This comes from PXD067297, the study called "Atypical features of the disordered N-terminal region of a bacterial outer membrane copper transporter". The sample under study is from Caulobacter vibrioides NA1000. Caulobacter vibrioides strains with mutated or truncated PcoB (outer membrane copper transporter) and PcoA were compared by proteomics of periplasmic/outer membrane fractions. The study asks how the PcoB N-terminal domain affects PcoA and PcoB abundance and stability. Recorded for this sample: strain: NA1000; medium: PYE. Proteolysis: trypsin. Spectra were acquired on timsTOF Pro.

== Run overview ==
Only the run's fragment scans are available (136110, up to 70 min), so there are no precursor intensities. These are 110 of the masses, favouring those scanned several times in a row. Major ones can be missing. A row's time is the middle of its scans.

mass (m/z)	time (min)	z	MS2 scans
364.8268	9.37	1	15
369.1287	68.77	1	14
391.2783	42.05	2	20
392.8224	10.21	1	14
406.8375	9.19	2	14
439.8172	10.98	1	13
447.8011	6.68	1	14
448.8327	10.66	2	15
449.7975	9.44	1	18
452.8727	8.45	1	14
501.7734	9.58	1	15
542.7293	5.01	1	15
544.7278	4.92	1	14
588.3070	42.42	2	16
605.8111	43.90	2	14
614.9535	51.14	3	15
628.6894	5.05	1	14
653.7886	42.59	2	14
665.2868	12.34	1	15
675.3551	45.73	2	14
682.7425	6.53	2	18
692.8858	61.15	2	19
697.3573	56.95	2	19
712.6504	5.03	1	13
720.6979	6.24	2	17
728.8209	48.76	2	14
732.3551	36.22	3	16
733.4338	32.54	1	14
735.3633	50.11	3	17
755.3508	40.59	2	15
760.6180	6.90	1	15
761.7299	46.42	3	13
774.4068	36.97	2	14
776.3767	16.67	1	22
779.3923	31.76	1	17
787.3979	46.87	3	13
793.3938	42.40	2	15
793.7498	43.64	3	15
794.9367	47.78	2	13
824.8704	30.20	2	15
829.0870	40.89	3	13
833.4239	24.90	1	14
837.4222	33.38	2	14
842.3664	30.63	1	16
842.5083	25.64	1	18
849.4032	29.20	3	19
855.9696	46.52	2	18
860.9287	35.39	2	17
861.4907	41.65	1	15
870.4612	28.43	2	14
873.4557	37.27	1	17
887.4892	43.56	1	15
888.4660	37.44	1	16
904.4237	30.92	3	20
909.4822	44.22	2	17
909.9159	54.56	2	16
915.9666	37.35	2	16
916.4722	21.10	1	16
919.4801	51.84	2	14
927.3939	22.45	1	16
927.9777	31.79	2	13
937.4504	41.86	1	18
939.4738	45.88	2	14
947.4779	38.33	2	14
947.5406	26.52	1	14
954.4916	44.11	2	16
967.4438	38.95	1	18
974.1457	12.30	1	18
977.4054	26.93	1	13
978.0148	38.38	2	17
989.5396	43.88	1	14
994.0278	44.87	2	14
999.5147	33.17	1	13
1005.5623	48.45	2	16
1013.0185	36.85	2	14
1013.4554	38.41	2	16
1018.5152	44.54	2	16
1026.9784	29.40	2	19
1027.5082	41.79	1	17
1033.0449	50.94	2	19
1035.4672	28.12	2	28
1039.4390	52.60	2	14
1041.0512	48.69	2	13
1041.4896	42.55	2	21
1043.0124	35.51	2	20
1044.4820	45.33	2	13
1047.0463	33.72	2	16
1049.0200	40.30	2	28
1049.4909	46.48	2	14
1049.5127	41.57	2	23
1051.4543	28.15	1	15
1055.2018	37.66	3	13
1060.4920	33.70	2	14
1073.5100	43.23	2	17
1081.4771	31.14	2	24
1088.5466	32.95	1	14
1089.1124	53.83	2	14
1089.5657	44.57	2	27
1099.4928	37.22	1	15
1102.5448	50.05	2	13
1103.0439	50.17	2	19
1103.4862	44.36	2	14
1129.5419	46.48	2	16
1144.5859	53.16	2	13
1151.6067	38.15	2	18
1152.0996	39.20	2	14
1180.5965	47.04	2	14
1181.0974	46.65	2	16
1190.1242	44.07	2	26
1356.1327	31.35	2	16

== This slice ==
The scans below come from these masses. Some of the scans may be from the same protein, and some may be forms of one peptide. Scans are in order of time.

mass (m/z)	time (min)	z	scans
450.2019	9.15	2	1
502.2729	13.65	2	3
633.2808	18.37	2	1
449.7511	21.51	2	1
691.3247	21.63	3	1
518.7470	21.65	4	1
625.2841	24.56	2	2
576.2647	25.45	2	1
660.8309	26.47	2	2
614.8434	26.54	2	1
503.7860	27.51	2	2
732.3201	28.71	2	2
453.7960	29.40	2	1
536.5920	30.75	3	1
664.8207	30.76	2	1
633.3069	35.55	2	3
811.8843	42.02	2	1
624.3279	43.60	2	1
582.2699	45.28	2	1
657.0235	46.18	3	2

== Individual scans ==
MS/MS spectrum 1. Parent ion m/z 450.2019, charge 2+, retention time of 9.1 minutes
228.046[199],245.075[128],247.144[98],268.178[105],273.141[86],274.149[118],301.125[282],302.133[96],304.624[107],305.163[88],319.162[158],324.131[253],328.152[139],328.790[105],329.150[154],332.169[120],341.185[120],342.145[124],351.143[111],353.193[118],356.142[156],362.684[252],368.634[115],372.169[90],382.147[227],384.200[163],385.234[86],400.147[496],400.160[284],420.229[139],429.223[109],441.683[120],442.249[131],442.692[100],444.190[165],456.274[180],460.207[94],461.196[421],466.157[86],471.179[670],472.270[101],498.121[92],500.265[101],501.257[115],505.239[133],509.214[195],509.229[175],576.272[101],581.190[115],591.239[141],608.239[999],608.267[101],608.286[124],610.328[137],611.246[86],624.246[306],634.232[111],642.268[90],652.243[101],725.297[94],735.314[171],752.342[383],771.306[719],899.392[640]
Top hit: KYHAHDE (confident, 99%)
Fragment annotation:
400.147	y3 +HDE
471.179	y4 +A
608.239	y5 +H
304.624	y5(2+)
771.306	y6 +Y
429.223	b3 +KYH
500.265	b4 +A
319.162	b5(2+) +H
752.342	b6 +D
245.075	y2-H2O
735.314	b6-NH3
441.683	parent-NH3(2+)
899.392	parent
324.131	internal-AHD

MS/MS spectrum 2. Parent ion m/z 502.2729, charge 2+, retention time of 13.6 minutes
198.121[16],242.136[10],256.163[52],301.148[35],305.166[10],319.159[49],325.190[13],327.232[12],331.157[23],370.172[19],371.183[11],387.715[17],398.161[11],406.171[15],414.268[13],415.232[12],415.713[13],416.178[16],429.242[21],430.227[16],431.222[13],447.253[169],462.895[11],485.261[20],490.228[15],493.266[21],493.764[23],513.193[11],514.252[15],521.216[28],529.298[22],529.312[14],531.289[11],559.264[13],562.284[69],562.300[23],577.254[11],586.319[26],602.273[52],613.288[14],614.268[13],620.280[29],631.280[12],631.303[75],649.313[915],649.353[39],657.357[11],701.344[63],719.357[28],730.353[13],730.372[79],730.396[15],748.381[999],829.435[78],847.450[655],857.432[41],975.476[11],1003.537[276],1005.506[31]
Top hit: GVVVSDKGDK (confident, 99%)
Fragment annotation:
319.159	y3 +GDK
447.253	y4 +K
562.284	y5 +D
649.313	y6 +S
748.381	y7 +V
847.450	y8 +V
256.163	b3 +GVV
857.432	b9
301.148	y3-H2O
429.242	y4-H2O
430.227	y4-NH3
631.303	y6-H2O
730.372	y7-H2O
829.435	y8-H2O
415.713	y8-NH3(2+)
493.266	parent-H2O(2+)
493.764	parent-NH3(2+)
1003.537	parent
331.157	internal-SDK
416.178	internal-DKGD

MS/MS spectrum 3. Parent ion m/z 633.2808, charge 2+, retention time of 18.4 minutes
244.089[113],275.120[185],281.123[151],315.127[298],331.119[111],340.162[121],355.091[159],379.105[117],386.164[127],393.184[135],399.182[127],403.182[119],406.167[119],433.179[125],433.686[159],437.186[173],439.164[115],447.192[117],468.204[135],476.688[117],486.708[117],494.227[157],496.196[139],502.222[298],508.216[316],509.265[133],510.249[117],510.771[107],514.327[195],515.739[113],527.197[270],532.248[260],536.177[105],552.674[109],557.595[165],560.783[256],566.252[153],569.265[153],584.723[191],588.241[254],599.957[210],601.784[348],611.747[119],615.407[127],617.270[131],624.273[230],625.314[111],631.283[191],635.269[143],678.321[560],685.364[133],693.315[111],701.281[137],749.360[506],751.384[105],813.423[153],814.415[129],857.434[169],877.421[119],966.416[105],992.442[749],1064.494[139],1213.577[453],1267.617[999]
Top hit: MAADQAAVDAM[Oxidation]R (confident, 99%)
Fragment annotation:
393.184	y3 +AM[Oxidation]R
508.216	y4 +D
678.321	y6 +AV
749.360	y7 +A
877.421	y8 +Q
992.442	y9 +D
532.248	y10(2+) +A
588.241	b6
685.364	y7-CH4SO
813.423	y8-CH4SO
624.273	parent-H2O(2+)
315.127	internal-ADQ
386.164	internal-AADQ

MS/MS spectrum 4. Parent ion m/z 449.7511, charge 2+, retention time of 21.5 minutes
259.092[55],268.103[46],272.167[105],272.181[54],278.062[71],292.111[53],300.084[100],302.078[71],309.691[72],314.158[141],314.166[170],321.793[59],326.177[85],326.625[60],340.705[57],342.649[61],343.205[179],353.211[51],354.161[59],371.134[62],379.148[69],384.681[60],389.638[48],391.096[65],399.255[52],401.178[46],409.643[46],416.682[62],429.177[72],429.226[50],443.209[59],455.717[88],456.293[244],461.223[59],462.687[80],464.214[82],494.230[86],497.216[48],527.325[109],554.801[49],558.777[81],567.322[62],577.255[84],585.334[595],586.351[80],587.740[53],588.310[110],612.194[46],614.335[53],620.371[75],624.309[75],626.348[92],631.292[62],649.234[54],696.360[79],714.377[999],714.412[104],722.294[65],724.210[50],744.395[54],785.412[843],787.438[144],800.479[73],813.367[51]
Top hit: LAEQ[Deamidated]IAPR (confident, 99%)
Fragment annotation:
272.167	y2 +PR
343.205	y3 +A
456.293	y4 +I
585.334	y5 +Q[Deamidated]
714.377	y6 +E
785.412	y7 +A
314.166	b3 +LAE
443.209	b4 +Q[Deamidated]
326.177	y3-NH3
696.360	y6-H2O
259.092	internal-EQ[Deamidated]

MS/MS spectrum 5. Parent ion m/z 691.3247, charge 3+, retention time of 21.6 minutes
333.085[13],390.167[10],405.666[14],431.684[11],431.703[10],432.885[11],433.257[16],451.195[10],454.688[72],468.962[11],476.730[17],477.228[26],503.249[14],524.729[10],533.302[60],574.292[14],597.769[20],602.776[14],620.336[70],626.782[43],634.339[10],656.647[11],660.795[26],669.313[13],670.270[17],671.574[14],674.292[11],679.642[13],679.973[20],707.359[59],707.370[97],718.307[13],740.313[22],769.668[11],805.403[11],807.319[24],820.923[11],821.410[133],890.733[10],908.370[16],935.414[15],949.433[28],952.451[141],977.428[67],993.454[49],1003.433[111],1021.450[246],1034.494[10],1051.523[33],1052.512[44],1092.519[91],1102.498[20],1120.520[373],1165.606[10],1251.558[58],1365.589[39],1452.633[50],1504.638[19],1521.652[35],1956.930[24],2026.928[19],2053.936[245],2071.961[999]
Top hit: DGC[Carbamidomethyl]VHTHTLVMNSSTGTVR (confident, 99%)
Fragment annotation:
533.302	y5
620.336	y6 +S
707.370	y7 +S
821.410	y8 +N
952.451	y9 +M
476.730	y9(2+)
1051.523	y10 +V
1956.930	y18
333.085	b3 +DGC[Carbamidomethyl]
670.270	b6 +VHT
807.319	b7 +H
908.370	b8 +T
454.688	b8(2+)
1021.450	b9 +L
1120.520	b10 +V
1251.558	b11 +M
1365.589	b12 +N
1452.633	b13 +S
949.433	b18(2+)
935.414	y9-NH3
1034.494	y10-NH3
574.292	y11-NH3(2+)
1003.433	b9-H2O
1102.498	b10-H2O
674.292	b12-H2O(2+)
718.307	b13-NH3(2+)
1521.652	b14-H2O
993.454	a9
1092.519	a10
2071.961	parent

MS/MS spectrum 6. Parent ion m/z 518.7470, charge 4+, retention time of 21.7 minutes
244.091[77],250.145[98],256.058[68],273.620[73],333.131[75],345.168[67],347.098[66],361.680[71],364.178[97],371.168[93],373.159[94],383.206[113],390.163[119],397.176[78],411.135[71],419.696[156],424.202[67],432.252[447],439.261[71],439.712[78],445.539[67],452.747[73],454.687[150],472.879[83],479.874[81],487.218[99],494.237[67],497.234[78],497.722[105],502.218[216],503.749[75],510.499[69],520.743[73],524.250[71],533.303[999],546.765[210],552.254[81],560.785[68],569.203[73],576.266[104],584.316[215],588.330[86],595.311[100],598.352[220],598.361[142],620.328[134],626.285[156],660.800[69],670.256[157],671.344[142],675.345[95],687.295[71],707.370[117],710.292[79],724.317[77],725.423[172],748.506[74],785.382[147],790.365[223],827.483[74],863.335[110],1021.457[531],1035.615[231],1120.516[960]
The same neutral mass as scan 5, in a different charge state and at about the same time. The peaks in common include that scan's b6, b8(2+), b9, b10, y5, y6 and y7.
Top hit: DGC[Carbamidomethyl]VHTHTLVMNSSTGTVR (confident, 99%)
Fragment annotation:
432.252	y4
533.303	y5 +T
620.328	y6 +S
707.370	y7 +S
569.203	b5
670.256	b6 +T
454.687	b8(2+) +HT
1021.457	b9 +L
1120.516	b10 +V
626.285	b11(2+) +M
502.218	b9-H2O(2+)
390.163	internal-NSST

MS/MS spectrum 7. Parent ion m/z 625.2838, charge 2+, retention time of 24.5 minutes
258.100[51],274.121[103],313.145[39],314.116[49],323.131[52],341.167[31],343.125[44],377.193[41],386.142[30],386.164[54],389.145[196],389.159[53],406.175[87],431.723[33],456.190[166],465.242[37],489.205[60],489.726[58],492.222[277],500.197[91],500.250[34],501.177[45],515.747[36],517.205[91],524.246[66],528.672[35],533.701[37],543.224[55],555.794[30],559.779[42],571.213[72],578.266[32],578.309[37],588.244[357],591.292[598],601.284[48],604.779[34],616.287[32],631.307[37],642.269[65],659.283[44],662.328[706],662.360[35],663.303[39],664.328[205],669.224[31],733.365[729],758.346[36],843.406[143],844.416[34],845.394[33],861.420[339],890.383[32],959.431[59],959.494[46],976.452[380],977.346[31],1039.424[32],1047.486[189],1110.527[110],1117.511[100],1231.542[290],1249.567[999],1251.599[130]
Against scan 3, this peptide measures about 15.99 Da lighter. The peaks in common include scan 3's b6. Moved by the same mass: scan 3's y3 to 377.193, y4 to 492.222, y6 to 662.328, y7 to 733.365, y8 to 861.420.
Top hit: MAADQAAVDAMR (confident, 99%)
Fragment annotation:
377.193	y3 +AMR
492.222	y4 +D
591.292	y5 +V
662.328	y6 +A
733.365	y7 +A
861.420	y8 +Q
976.452	y9 +D
1047.486	y10 +A
524.246	y10(2+)
274.121	b3 +MAA
389.145	b4 +D
517.205	b5 +Q
588.244	b6 +A
659.283	b7 +A
758.346	b8 +V
843.406	y8-H2O
959.431	y9-NH3
571.213	b6-NH3
616.287	parent-H2O(2+)
1249.567	parent
386.164	internal-AADQ
844.416	y8-H2O M+1

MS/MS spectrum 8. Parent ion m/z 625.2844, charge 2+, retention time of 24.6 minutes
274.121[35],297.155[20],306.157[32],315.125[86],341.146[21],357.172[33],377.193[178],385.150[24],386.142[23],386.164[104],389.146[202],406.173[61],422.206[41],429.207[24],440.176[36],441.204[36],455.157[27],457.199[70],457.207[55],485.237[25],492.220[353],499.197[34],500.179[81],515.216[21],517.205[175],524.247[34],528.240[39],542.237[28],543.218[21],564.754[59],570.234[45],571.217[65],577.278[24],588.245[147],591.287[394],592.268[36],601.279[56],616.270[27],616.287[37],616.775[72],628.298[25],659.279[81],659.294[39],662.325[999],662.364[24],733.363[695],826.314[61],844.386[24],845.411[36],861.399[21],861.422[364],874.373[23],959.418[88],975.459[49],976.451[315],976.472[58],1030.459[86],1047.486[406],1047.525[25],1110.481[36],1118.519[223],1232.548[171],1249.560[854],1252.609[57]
Same precursor as scan 7 and at about the same time. Shared peaks include scan 7's y4, y5, y6, y7, y8, y9, y10 and y10(2+).
Top hit: MAADQAAVDAMR (confident, 99%)
Fragment annotation:
306.157	y2 +MR
377.193	y3 +A
492.220	y4 +D
591.287	y5 +V
662.325	y6 +A
733.363	y7 +A
861.422	y8 +Q
976.451	y9 +D
1047.486	y10 +A
524.247	y10(2+)
1118.519	y11 +A
274.121	b3 +MAA
389.146	b4 +D
517.205	b5 +Q
588.245	b6 +A
659.279	b7 +A
844.386	y8-NH3
422.206	y8-H2O(2+)
959.418	y9-NH3
1030.459	y10-NH3
499.197	b5-H2O
500.179	b5-NH3
570.234	b6-H2O
571.217	b6-NH3
616.287	parent-H2O(2+)
616.775	parent-NH3(2+)
1249.560	parent
357.172	internal-AAVD
386.164	internal-AADQ

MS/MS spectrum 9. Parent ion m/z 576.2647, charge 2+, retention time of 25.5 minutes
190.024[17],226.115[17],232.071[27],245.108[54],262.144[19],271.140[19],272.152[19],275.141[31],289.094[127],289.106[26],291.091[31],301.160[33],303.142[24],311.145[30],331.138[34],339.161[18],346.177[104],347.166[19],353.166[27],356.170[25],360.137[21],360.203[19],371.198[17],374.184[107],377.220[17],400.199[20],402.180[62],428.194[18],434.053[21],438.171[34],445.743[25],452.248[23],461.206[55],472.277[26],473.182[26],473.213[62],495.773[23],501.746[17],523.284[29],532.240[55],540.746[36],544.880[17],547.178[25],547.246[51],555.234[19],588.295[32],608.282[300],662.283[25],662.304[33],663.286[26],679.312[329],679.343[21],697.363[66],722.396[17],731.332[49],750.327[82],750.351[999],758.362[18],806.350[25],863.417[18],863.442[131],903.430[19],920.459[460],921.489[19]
Top hit: AC[Carbamidomethyl]GIAAFDGNR (confident, 99%)
Fragment annotation:
346.177	y3 +GNR
461.206	y4 +D
608.282	y5 +F
679.312	y6 +A
750.351	y7 +A
863.442	y8 +I
920.459	y9 +G
540.746	y10(2+) +C[Carbamidomethyl]
232.071	b2 +AC[Carbamidomethyl]
289.094	b3 +G
402.180	b4 +I
473.213	b5 +A
806.350	b8 +AFD
662.283	y6-NH3
903.430	y9-NH3
532.240	y10-NH3(2+)
374.184	a4

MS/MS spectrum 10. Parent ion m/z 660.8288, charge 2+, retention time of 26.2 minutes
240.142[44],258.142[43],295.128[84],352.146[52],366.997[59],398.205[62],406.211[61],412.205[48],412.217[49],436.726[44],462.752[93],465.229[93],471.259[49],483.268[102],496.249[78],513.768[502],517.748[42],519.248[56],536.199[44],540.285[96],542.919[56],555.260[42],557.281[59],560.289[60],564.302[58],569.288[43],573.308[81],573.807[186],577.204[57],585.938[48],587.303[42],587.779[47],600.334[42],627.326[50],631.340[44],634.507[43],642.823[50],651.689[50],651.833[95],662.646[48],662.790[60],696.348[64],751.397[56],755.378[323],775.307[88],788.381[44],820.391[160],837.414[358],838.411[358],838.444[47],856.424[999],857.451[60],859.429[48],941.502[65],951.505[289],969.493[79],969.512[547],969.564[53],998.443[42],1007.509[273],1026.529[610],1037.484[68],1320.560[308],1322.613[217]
Top hit: RQPTGSQTLGFE (confident, 99%)
Fragment annotation:
295.128	y2 +FE
352.146	y3 +G
465.229	y4 +L
483.268	b4
540.285	b5 +G
627.326	b6 +S
755.378	b7 +Q
856.424	b8 +T
969.512	b9 +L
1026.529	b10 +G
513.768	b10(2+)
587.303	b11(2+) +F
820.391	y8-H2O
838.411	b8-H2O
951.505	b9-H2O
651.833	parent-H2O(2+)

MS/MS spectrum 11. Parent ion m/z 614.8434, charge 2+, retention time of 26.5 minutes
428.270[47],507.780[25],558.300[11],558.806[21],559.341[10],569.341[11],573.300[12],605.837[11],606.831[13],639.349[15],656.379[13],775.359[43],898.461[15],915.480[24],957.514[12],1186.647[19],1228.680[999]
Top hit: ITVC[Carbamidomethyl]VLDRPR (probable, 90%)
Fragment annotation:
428.270	y3 +RPR
656.379	y5 +LD
915.480	y7 +C[Carbamidomethyl]V
507.780	y8(2+) +V
558.300	y9(2+) +T
573.300	b5
957.514	b8 +LDR
639.349	y5-NH3
898.461	y7-NH3
605.837	parent-H2O(2+)
1228.680	parent

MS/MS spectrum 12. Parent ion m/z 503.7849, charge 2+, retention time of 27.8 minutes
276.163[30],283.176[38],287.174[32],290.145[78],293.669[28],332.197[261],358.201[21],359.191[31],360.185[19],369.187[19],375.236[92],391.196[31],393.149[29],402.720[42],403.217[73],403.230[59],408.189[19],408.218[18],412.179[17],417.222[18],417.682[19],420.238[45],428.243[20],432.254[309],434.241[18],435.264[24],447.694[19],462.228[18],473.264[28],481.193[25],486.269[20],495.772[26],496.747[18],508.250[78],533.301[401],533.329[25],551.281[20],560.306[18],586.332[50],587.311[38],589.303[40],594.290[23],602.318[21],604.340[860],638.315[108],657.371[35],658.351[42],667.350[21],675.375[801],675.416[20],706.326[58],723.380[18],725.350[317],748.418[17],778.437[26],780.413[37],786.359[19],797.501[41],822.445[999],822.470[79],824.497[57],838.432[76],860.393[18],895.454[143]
Top hit: AIFAATGVTR (confident, 99%)
Fragment annotation:
276.163	y2 +TR
375.236	y3 +V
432.254	y4 +G
533.301	y5 +T
604.340	y6 +A
675.375	y7 +A
822.445	y8 +F
332.197	b3 +AIF
403.230	b4 +A
358.201	y3-NH3
586.332	y6-H2O
587.311	y6-NH3
293.669	y6-H2O(2+)
657.371	y7-H2O
658.351	y7-NH3
402.720	y8-H2O(2+)
403.217	y8-NH3(2+)
359.191	internal-TGVT
391.196	internal-FAAT

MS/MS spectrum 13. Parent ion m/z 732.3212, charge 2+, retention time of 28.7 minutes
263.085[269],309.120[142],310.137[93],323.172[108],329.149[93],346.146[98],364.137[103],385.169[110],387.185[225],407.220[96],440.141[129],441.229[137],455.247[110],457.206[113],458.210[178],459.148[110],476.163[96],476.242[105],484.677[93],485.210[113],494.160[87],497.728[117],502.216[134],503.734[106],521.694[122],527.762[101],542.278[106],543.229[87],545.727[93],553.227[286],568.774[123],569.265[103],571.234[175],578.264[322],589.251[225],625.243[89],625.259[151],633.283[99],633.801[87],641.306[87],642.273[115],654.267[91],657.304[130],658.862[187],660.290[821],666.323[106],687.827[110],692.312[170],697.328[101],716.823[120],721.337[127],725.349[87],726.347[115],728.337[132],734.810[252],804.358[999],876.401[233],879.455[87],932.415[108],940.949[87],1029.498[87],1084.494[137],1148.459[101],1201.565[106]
Top hit: SDIASDAPETLTDE (possible, 45%); or SDLASDAPETLTDE (possible, 45%)
These differ only by I and L, which have the same mass.
Fragment annotation under the best match:
263.085	y2 +DE
364.137	y3 +T
578.264	y5 +TL
804.358	y7 +PE
387.185	b4
589.251	b6 +SD
660.290	b7 +A
1201.565	b12
571.234	b6-H2O
642.273	b7-H2O

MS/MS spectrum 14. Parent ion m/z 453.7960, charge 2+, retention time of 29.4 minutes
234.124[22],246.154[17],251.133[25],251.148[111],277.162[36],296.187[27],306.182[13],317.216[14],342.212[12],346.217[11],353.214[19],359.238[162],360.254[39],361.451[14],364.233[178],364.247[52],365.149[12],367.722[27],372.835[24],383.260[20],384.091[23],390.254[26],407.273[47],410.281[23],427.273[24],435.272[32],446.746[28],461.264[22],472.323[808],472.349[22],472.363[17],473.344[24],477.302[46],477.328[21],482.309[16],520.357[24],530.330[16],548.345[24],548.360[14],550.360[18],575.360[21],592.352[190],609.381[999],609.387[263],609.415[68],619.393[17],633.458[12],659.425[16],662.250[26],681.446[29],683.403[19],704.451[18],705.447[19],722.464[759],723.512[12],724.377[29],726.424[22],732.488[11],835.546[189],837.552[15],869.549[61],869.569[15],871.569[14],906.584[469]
Top hit: AILHLIAR (confident, 99%)
Fragment annotation:
246.154	y2 +AR
359.238	y3 +I
472.323	y4 +L
609.381	y5 +H
722.464	y6 +L
835.546	y7 +I
435.272	b4
548.360	b5 +L
342.212	y3-NH3
592.352	y5-NH3
705.447	y6-NH3
407.273	a4
520.357	a5
906.584	parent
251.148	internal-LH
364.233	internal-ILH

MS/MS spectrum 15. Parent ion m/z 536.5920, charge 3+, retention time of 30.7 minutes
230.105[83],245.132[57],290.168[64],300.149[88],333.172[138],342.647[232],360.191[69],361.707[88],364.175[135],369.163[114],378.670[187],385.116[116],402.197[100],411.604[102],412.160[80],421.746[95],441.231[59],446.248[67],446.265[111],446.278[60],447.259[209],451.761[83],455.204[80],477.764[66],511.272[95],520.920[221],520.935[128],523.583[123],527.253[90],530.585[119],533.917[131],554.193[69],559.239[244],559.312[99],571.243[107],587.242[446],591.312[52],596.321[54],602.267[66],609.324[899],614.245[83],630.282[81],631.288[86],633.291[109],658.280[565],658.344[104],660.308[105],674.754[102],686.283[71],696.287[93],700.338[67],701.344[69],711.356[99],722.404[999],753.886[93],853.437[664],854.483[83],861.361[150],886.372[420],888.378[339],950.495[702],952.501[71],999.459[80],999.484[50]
Top hit: GERDEAPMLYIGEK (confident, 99%)
Fragment annotation:
333.172	y3 +GEK
446.265	y4 +I
609.324	y5 +Y
722.404	y6 +L
361.707	y6(2+)
853.437	y7 +M
950.495	y8 +P
511.272	y9(2+) +A
711.356	y12(2+) +RDE
587.242	b5
658.280	b6 +A
886.372	b8 +PM
999.459	b9 +L
591.312	y5-H2O
369.163	b7-H2O(2+)
630.282	a6
530.585	parent-H2O(3+)
245.132	internal-ML
447.259	internal-LYIG

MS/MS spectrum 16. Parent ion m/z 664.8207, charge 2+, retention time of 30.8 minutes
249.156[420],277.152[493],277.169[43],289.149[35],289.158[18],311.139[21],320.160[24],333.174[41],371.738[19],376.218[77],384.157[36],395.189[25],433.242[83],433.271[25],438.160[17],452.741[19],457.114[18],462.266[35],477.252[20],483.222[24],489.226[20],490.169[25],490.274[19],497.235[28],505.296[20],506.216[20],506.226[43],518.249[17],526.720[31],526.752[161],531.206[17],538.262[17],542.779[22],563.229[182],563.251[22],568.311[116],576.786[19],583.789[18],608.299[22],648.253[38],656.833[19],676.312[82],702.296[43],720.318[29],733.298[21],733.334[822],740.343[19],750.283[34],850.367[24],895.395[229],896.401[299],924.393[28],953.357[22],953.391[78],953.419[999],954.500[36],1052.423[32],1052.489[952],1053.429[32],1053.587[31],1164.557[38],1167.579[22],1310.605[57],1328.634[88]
Top hit: YLVGYGLDDEGK (confident, 99%)
Fragment annotation:
333.174	y3 +EGK
563.229	y5 +DD
676.312	y6 +L
733.334	y7 +G
896.401	y8 +Y
953.419	y9 +G
1052.489	y10 +V
526.752	y10(2+)
277.152	b2 +YL
376.218	b3 +V
433.242	b4 +G
249.156	a2
1328.634	parent
320.160	internal-VGY

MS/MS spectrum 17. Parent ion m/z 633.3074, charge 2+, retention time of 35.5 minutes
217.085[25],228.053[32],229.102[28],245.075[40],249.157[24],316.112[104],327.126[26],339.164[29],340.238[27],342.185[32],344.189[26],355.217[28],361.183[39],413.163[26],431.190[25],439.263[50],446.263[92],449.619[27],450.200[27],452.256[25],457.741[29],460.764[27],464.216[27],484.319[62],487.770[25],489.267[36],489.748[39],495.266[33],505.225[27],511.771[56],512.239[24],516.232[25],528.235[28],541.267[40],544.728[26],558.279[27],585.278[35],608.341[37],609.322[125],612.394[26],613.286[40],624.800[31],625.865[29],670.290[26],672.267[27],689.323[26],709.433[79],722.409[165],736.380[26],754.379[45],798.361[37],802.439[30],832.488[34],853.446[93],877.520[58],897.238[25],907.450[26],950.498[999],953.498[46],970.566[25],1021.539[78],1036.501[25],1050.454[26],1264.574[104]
Against scan 15, the neutral mass is about 342.15 Da lighter. Recurring here: scan 15's y4, y5, y6, y7 and y8.
Top hit: DEAPMLYIGEK (confident, 99%)
Fragment annotation:
446.263	y4
609.322	y5 +Y
722.409	y6 +L
853.446	y7 +M
950.498	y8 +P
1021.539	y9 +A
245.075	b2 +DE
316.112	b3 +A
413.163	b4 +P
217.085	a2
624.800	parent-NH3(2+)
229.102	internal-PM
342.185	internal-PML

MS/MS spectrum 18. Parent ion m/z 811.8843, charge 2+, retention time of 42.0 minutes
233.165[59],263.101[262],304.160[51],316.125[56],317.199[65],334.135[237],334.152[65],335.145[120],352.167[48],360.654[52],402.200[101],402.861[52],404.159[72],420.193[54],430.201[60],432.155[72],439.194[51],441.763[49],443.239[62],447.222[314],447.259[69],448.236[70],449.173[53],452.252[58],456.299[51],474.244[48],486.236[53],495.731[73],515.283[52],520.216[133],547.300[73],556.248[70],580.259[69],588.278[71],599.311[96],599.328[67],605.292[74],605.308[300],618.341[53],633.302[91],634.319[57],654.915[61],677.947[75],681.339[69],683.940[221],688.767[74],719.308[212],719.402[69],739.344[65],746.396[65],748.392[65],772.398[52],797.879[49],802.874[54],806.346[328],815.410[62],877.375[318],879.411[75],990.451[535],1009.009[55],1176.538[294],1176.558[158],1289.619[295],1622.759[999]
Top hit: FDALWLASYHDER (confident, 99%)
Fragment annotation:
304.160	y2 +ER
556.248	y4 +HD
719.308	y5 +Y
806.346	y6 +S
877.375	y7 +A
439.194	y7(2+)
990.451	y8 +L
495.731	y8(2+)
1176.538	y9 +W
1289.619	y10 +L
263.101	b2 +FD
334.135	b3 +A
447.222	b4 +L
633.302	b5 +W
746.396	b6 +L
580.259	y9-NH3(2+)
316.125	b3-H2O
605.308	a5
802.874	parent-H2O(2+)
1622.759	parent
486.236	internal-DALW

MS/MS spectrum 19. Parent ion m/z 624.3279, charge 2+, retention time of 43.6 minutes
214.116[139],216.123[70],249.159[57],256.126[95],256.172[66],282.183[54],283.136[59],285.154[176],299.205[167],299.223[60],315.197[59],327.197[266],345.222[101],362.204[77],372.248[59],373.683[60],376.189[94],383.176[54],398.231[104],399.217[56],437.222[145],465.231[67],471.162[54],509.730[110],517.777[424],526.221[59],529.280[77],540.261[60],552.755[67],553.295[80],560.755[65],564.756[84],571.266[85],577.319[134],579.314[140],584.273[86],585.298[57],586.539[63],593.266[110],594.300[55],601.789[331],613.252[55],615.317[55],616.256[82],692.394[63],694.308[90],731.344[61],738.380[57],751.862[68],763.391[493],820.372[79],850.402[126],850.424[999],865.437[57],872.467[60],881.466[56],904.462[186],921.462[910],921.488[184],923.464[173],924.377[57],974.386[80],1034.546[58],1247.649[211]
Top hit: AAAIASWTMLGR (confident, 99%)
Fragment annotation:
345.222	y3 +LGR
577.319	y5 +TM
763.391	y6 +W
850.424	y7 +S
921.462	y8 +A
1034.546	y9 +I
517.777	y9(2+)
553.295	y10(2+) +A
214.116	b3 +AAA
373.683	y6-NH3(2+)
1247.649	parent

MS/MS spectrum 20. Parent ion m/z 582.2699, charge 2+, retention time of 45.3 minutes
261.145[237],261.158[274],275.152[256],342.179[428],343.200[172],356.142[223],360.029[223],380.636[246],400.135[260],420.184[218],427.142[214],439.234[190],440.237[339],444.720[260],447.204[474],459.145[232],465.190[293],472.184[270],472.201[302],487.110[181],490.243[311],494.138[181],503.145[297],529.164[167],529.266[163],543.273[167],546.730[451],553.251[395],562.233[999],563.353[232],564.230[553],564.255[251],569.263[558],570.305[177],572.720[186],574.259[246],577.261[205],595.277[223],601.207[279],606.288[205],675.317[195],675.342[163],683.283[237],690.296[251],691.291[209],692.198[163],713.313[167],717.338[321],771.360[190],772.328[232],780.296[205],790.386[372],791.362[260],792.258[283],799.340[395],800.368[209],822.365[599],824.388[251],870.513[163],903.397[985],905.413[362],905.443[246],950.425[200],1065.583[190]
Top hit: NVQPMFADLE (confident, 98%)
Fragment annotation:
261.145	y2 +LE
447.204	y4 +AD
822.365	y7 +PMF
950.425	y8 +Q
342.179	b3 +NVQ
439.234	b4 +P
717.338	b6 +MF
903.397	b8 +AD
553.251	b5-NH3
771.360	b7-NH3
562.233	internal-PMFAD
675.317	internal-PMFADL

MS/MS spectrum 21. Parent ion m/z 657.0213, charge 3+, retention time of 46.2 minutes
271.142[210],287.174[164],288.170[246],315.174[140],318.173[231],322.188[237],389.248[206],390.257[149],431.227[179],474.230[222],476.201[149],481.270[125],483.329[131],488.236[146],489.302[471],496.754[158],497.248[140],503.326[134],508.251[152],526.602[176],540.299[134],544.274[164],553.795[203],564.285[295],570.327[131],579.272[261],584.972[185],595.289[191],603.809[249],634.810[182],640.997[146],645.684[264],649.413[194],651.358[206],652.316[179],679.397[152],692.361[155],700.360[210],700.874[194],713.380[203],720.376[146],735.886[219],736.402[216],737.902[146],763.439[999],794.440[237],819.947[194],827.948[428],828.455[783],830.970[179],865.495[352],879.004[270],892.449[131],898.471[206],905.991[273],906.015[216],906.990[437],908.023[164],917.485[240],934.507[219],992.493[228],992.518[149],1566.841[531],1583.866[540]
Top hit: TGGVAIAHNGNLTNFLTLR (confident, 99%)
Fragment annotation:
389.248	y3 +TLR
649.413	y5 +FL
763.439	y6 +N
489.302	y8(2+) +LT
735.886	y13(2+)
1583.866	y14 +I
827.948	y15(2+) +A
905.991	y17(2+) +GV
934.507	y18(2+) +G
570.327	b7
992.493	b11
496.754	b11(2+)
603.809	b13(2+) +LT
1566.841	y14-NH3
481.270	b6-H2O
488.236	b11-NH3(2+)
652.316	b14-NH3(2+)
651.358	parent-NH3(3+)
322.188	internal-IAH
828.455	y15(2+) M+1

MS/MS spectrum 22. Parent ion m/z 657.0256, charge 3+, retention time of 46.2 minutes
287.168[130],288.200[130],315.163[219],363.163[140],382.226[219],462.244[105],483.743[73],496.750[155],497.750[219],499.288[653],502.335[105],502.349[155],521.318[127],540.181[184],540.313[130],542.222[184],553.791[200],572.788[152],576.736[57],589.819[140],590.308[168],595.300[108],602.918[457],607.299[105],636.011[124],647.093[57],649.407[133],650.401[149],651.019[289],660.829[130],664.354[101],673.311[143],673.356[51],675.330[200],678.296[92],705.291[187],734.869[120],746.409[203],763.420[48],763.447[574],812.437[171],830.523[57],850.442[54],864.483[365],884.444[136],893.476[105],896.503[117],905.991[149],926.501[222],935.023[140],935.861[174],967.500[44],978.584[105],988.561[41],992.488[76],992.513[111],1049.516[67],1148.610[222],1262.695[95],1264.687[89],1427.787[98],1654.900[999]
Same precursor as scan 21 and at about the same time. The peaks in common include that scan's b11, b11(2+), y5, y6 and y17(2+).
Top hit: TGGVAIAHNGNLTNFLTLR (confident, 99%)
Fragment annotation:
288.200	y2 +LR
502.335	y4 +LT
649.407	y5 +F
763.447	y6 +N
382.226	y6(2+)
864.483	y7 +T
1262.695	y11
1654.900	y15
905.991	y17(2+) +GV
315.163	b4
499.288	b6 +AI
992.488	b11
496.750	b11(2+)
660.829	b14(2+) +LTN
746.409	y6-NH3
595.300	b13-NH3(2+)
287.168	a4
651.019	parent-H2O(3+)
363.163	internal-TNF

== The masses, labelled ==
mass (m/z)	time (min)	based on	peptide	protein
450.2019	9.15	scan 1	KYHAHDE	rpsQ
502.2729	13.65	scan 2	GVVVSDKGDK	rpsQ
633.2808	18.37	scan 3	MAADQAAVDAM[Oxidation]R	glpX
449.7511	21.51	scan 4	LAEQ[Deamidated]IAPR	Hypoxanthine-guanine phosphoribosyltransferase (A0A0H3CA25)
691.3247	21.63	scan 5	DGC[Carbamidomethyl]VHTHTLVMNSSTGTVR	glpX
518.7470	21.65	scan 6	DGC[Carbamidomethyl]VHTHTLVMNSSTGTVR	glpX
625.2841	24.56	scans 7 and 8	MAADQAAVDAMR	glpX
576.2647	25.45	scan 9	AC[Carbamidomethyl]GIAAFDGNR	purF
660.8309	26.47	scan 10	RQPTGSQTLGFE	PaaI-family thioesterase (A0A0H3C978)
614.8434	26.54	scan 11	ITVC[Carbamidomethyl]VLDRPR	glpX
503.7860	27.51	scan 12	AIFAATGVTR	glpX
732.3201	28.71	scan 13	SDIASDAPETLTDE (I or L uncertain)	PaaI-family thioesterase (A0A0H3C978)
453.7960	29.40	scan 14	AILHLIAR	purF
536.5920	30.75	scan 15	GERDEAPMLYIGEK	glpX
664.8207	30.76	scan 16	YLVGYGLDDEGK	Hypoxanthine-guanine phosphoribosyltransferase (A0A0H3CA25)
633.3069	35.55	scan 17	DEAPMLYIGEK	glpX
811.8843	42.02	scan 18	FDALWLASYHDER	Hypoxanthine-guanine phosphoribosyltransferase (A0A0H3CA25)
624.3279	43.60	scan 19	AAAIASWTMLGR	glpX
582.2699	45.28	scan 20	NVQPMFADLE	purF
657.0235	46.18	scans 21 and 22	TGGVAIAHNGNLTNFLTLR	purF

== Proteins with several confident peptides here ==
- Scans 1 and 2: 2 peptides of Small ribosomal subunit protein uS17 (rpsQ, B8H4E3). These scans cover residues 8-17 and 41-47 of its 79 residues.
- Scans 3, 5, 6, 7, 8, 11, 12, 15, 17 and 19: 7 peptides of Fructose-1,6-bisphosphatase (glpX, A0A0H3C840). These scans cover residues 20-31, 35-46, 63-76, 163-172, 271-280 and 291-309 of its 317 residues.
- Scans 4, 16 and 18: 3 peptides of Hypoxanthine-guanine phosphoribosyltransferase (CCNA_02297, A0A0H3CA25). These scans cover residues 40-47, 81-93 and 171-182 of its 193 residues.
- Scans 9, 14, 20, 21 and 22: 4 peptides of Amidophosphoribosyltransferase (purF, A0A0H3C8U0). These scans cover residues 57-67, 111-139 and 157-164 of its 500 residues.
- Scans 10 and 13: 2 peptides of PaaI-family thioesterase (CCNA_02188, A0A0H3C978). These scans cover residues 2-15 and 26-37 of its 157 residues.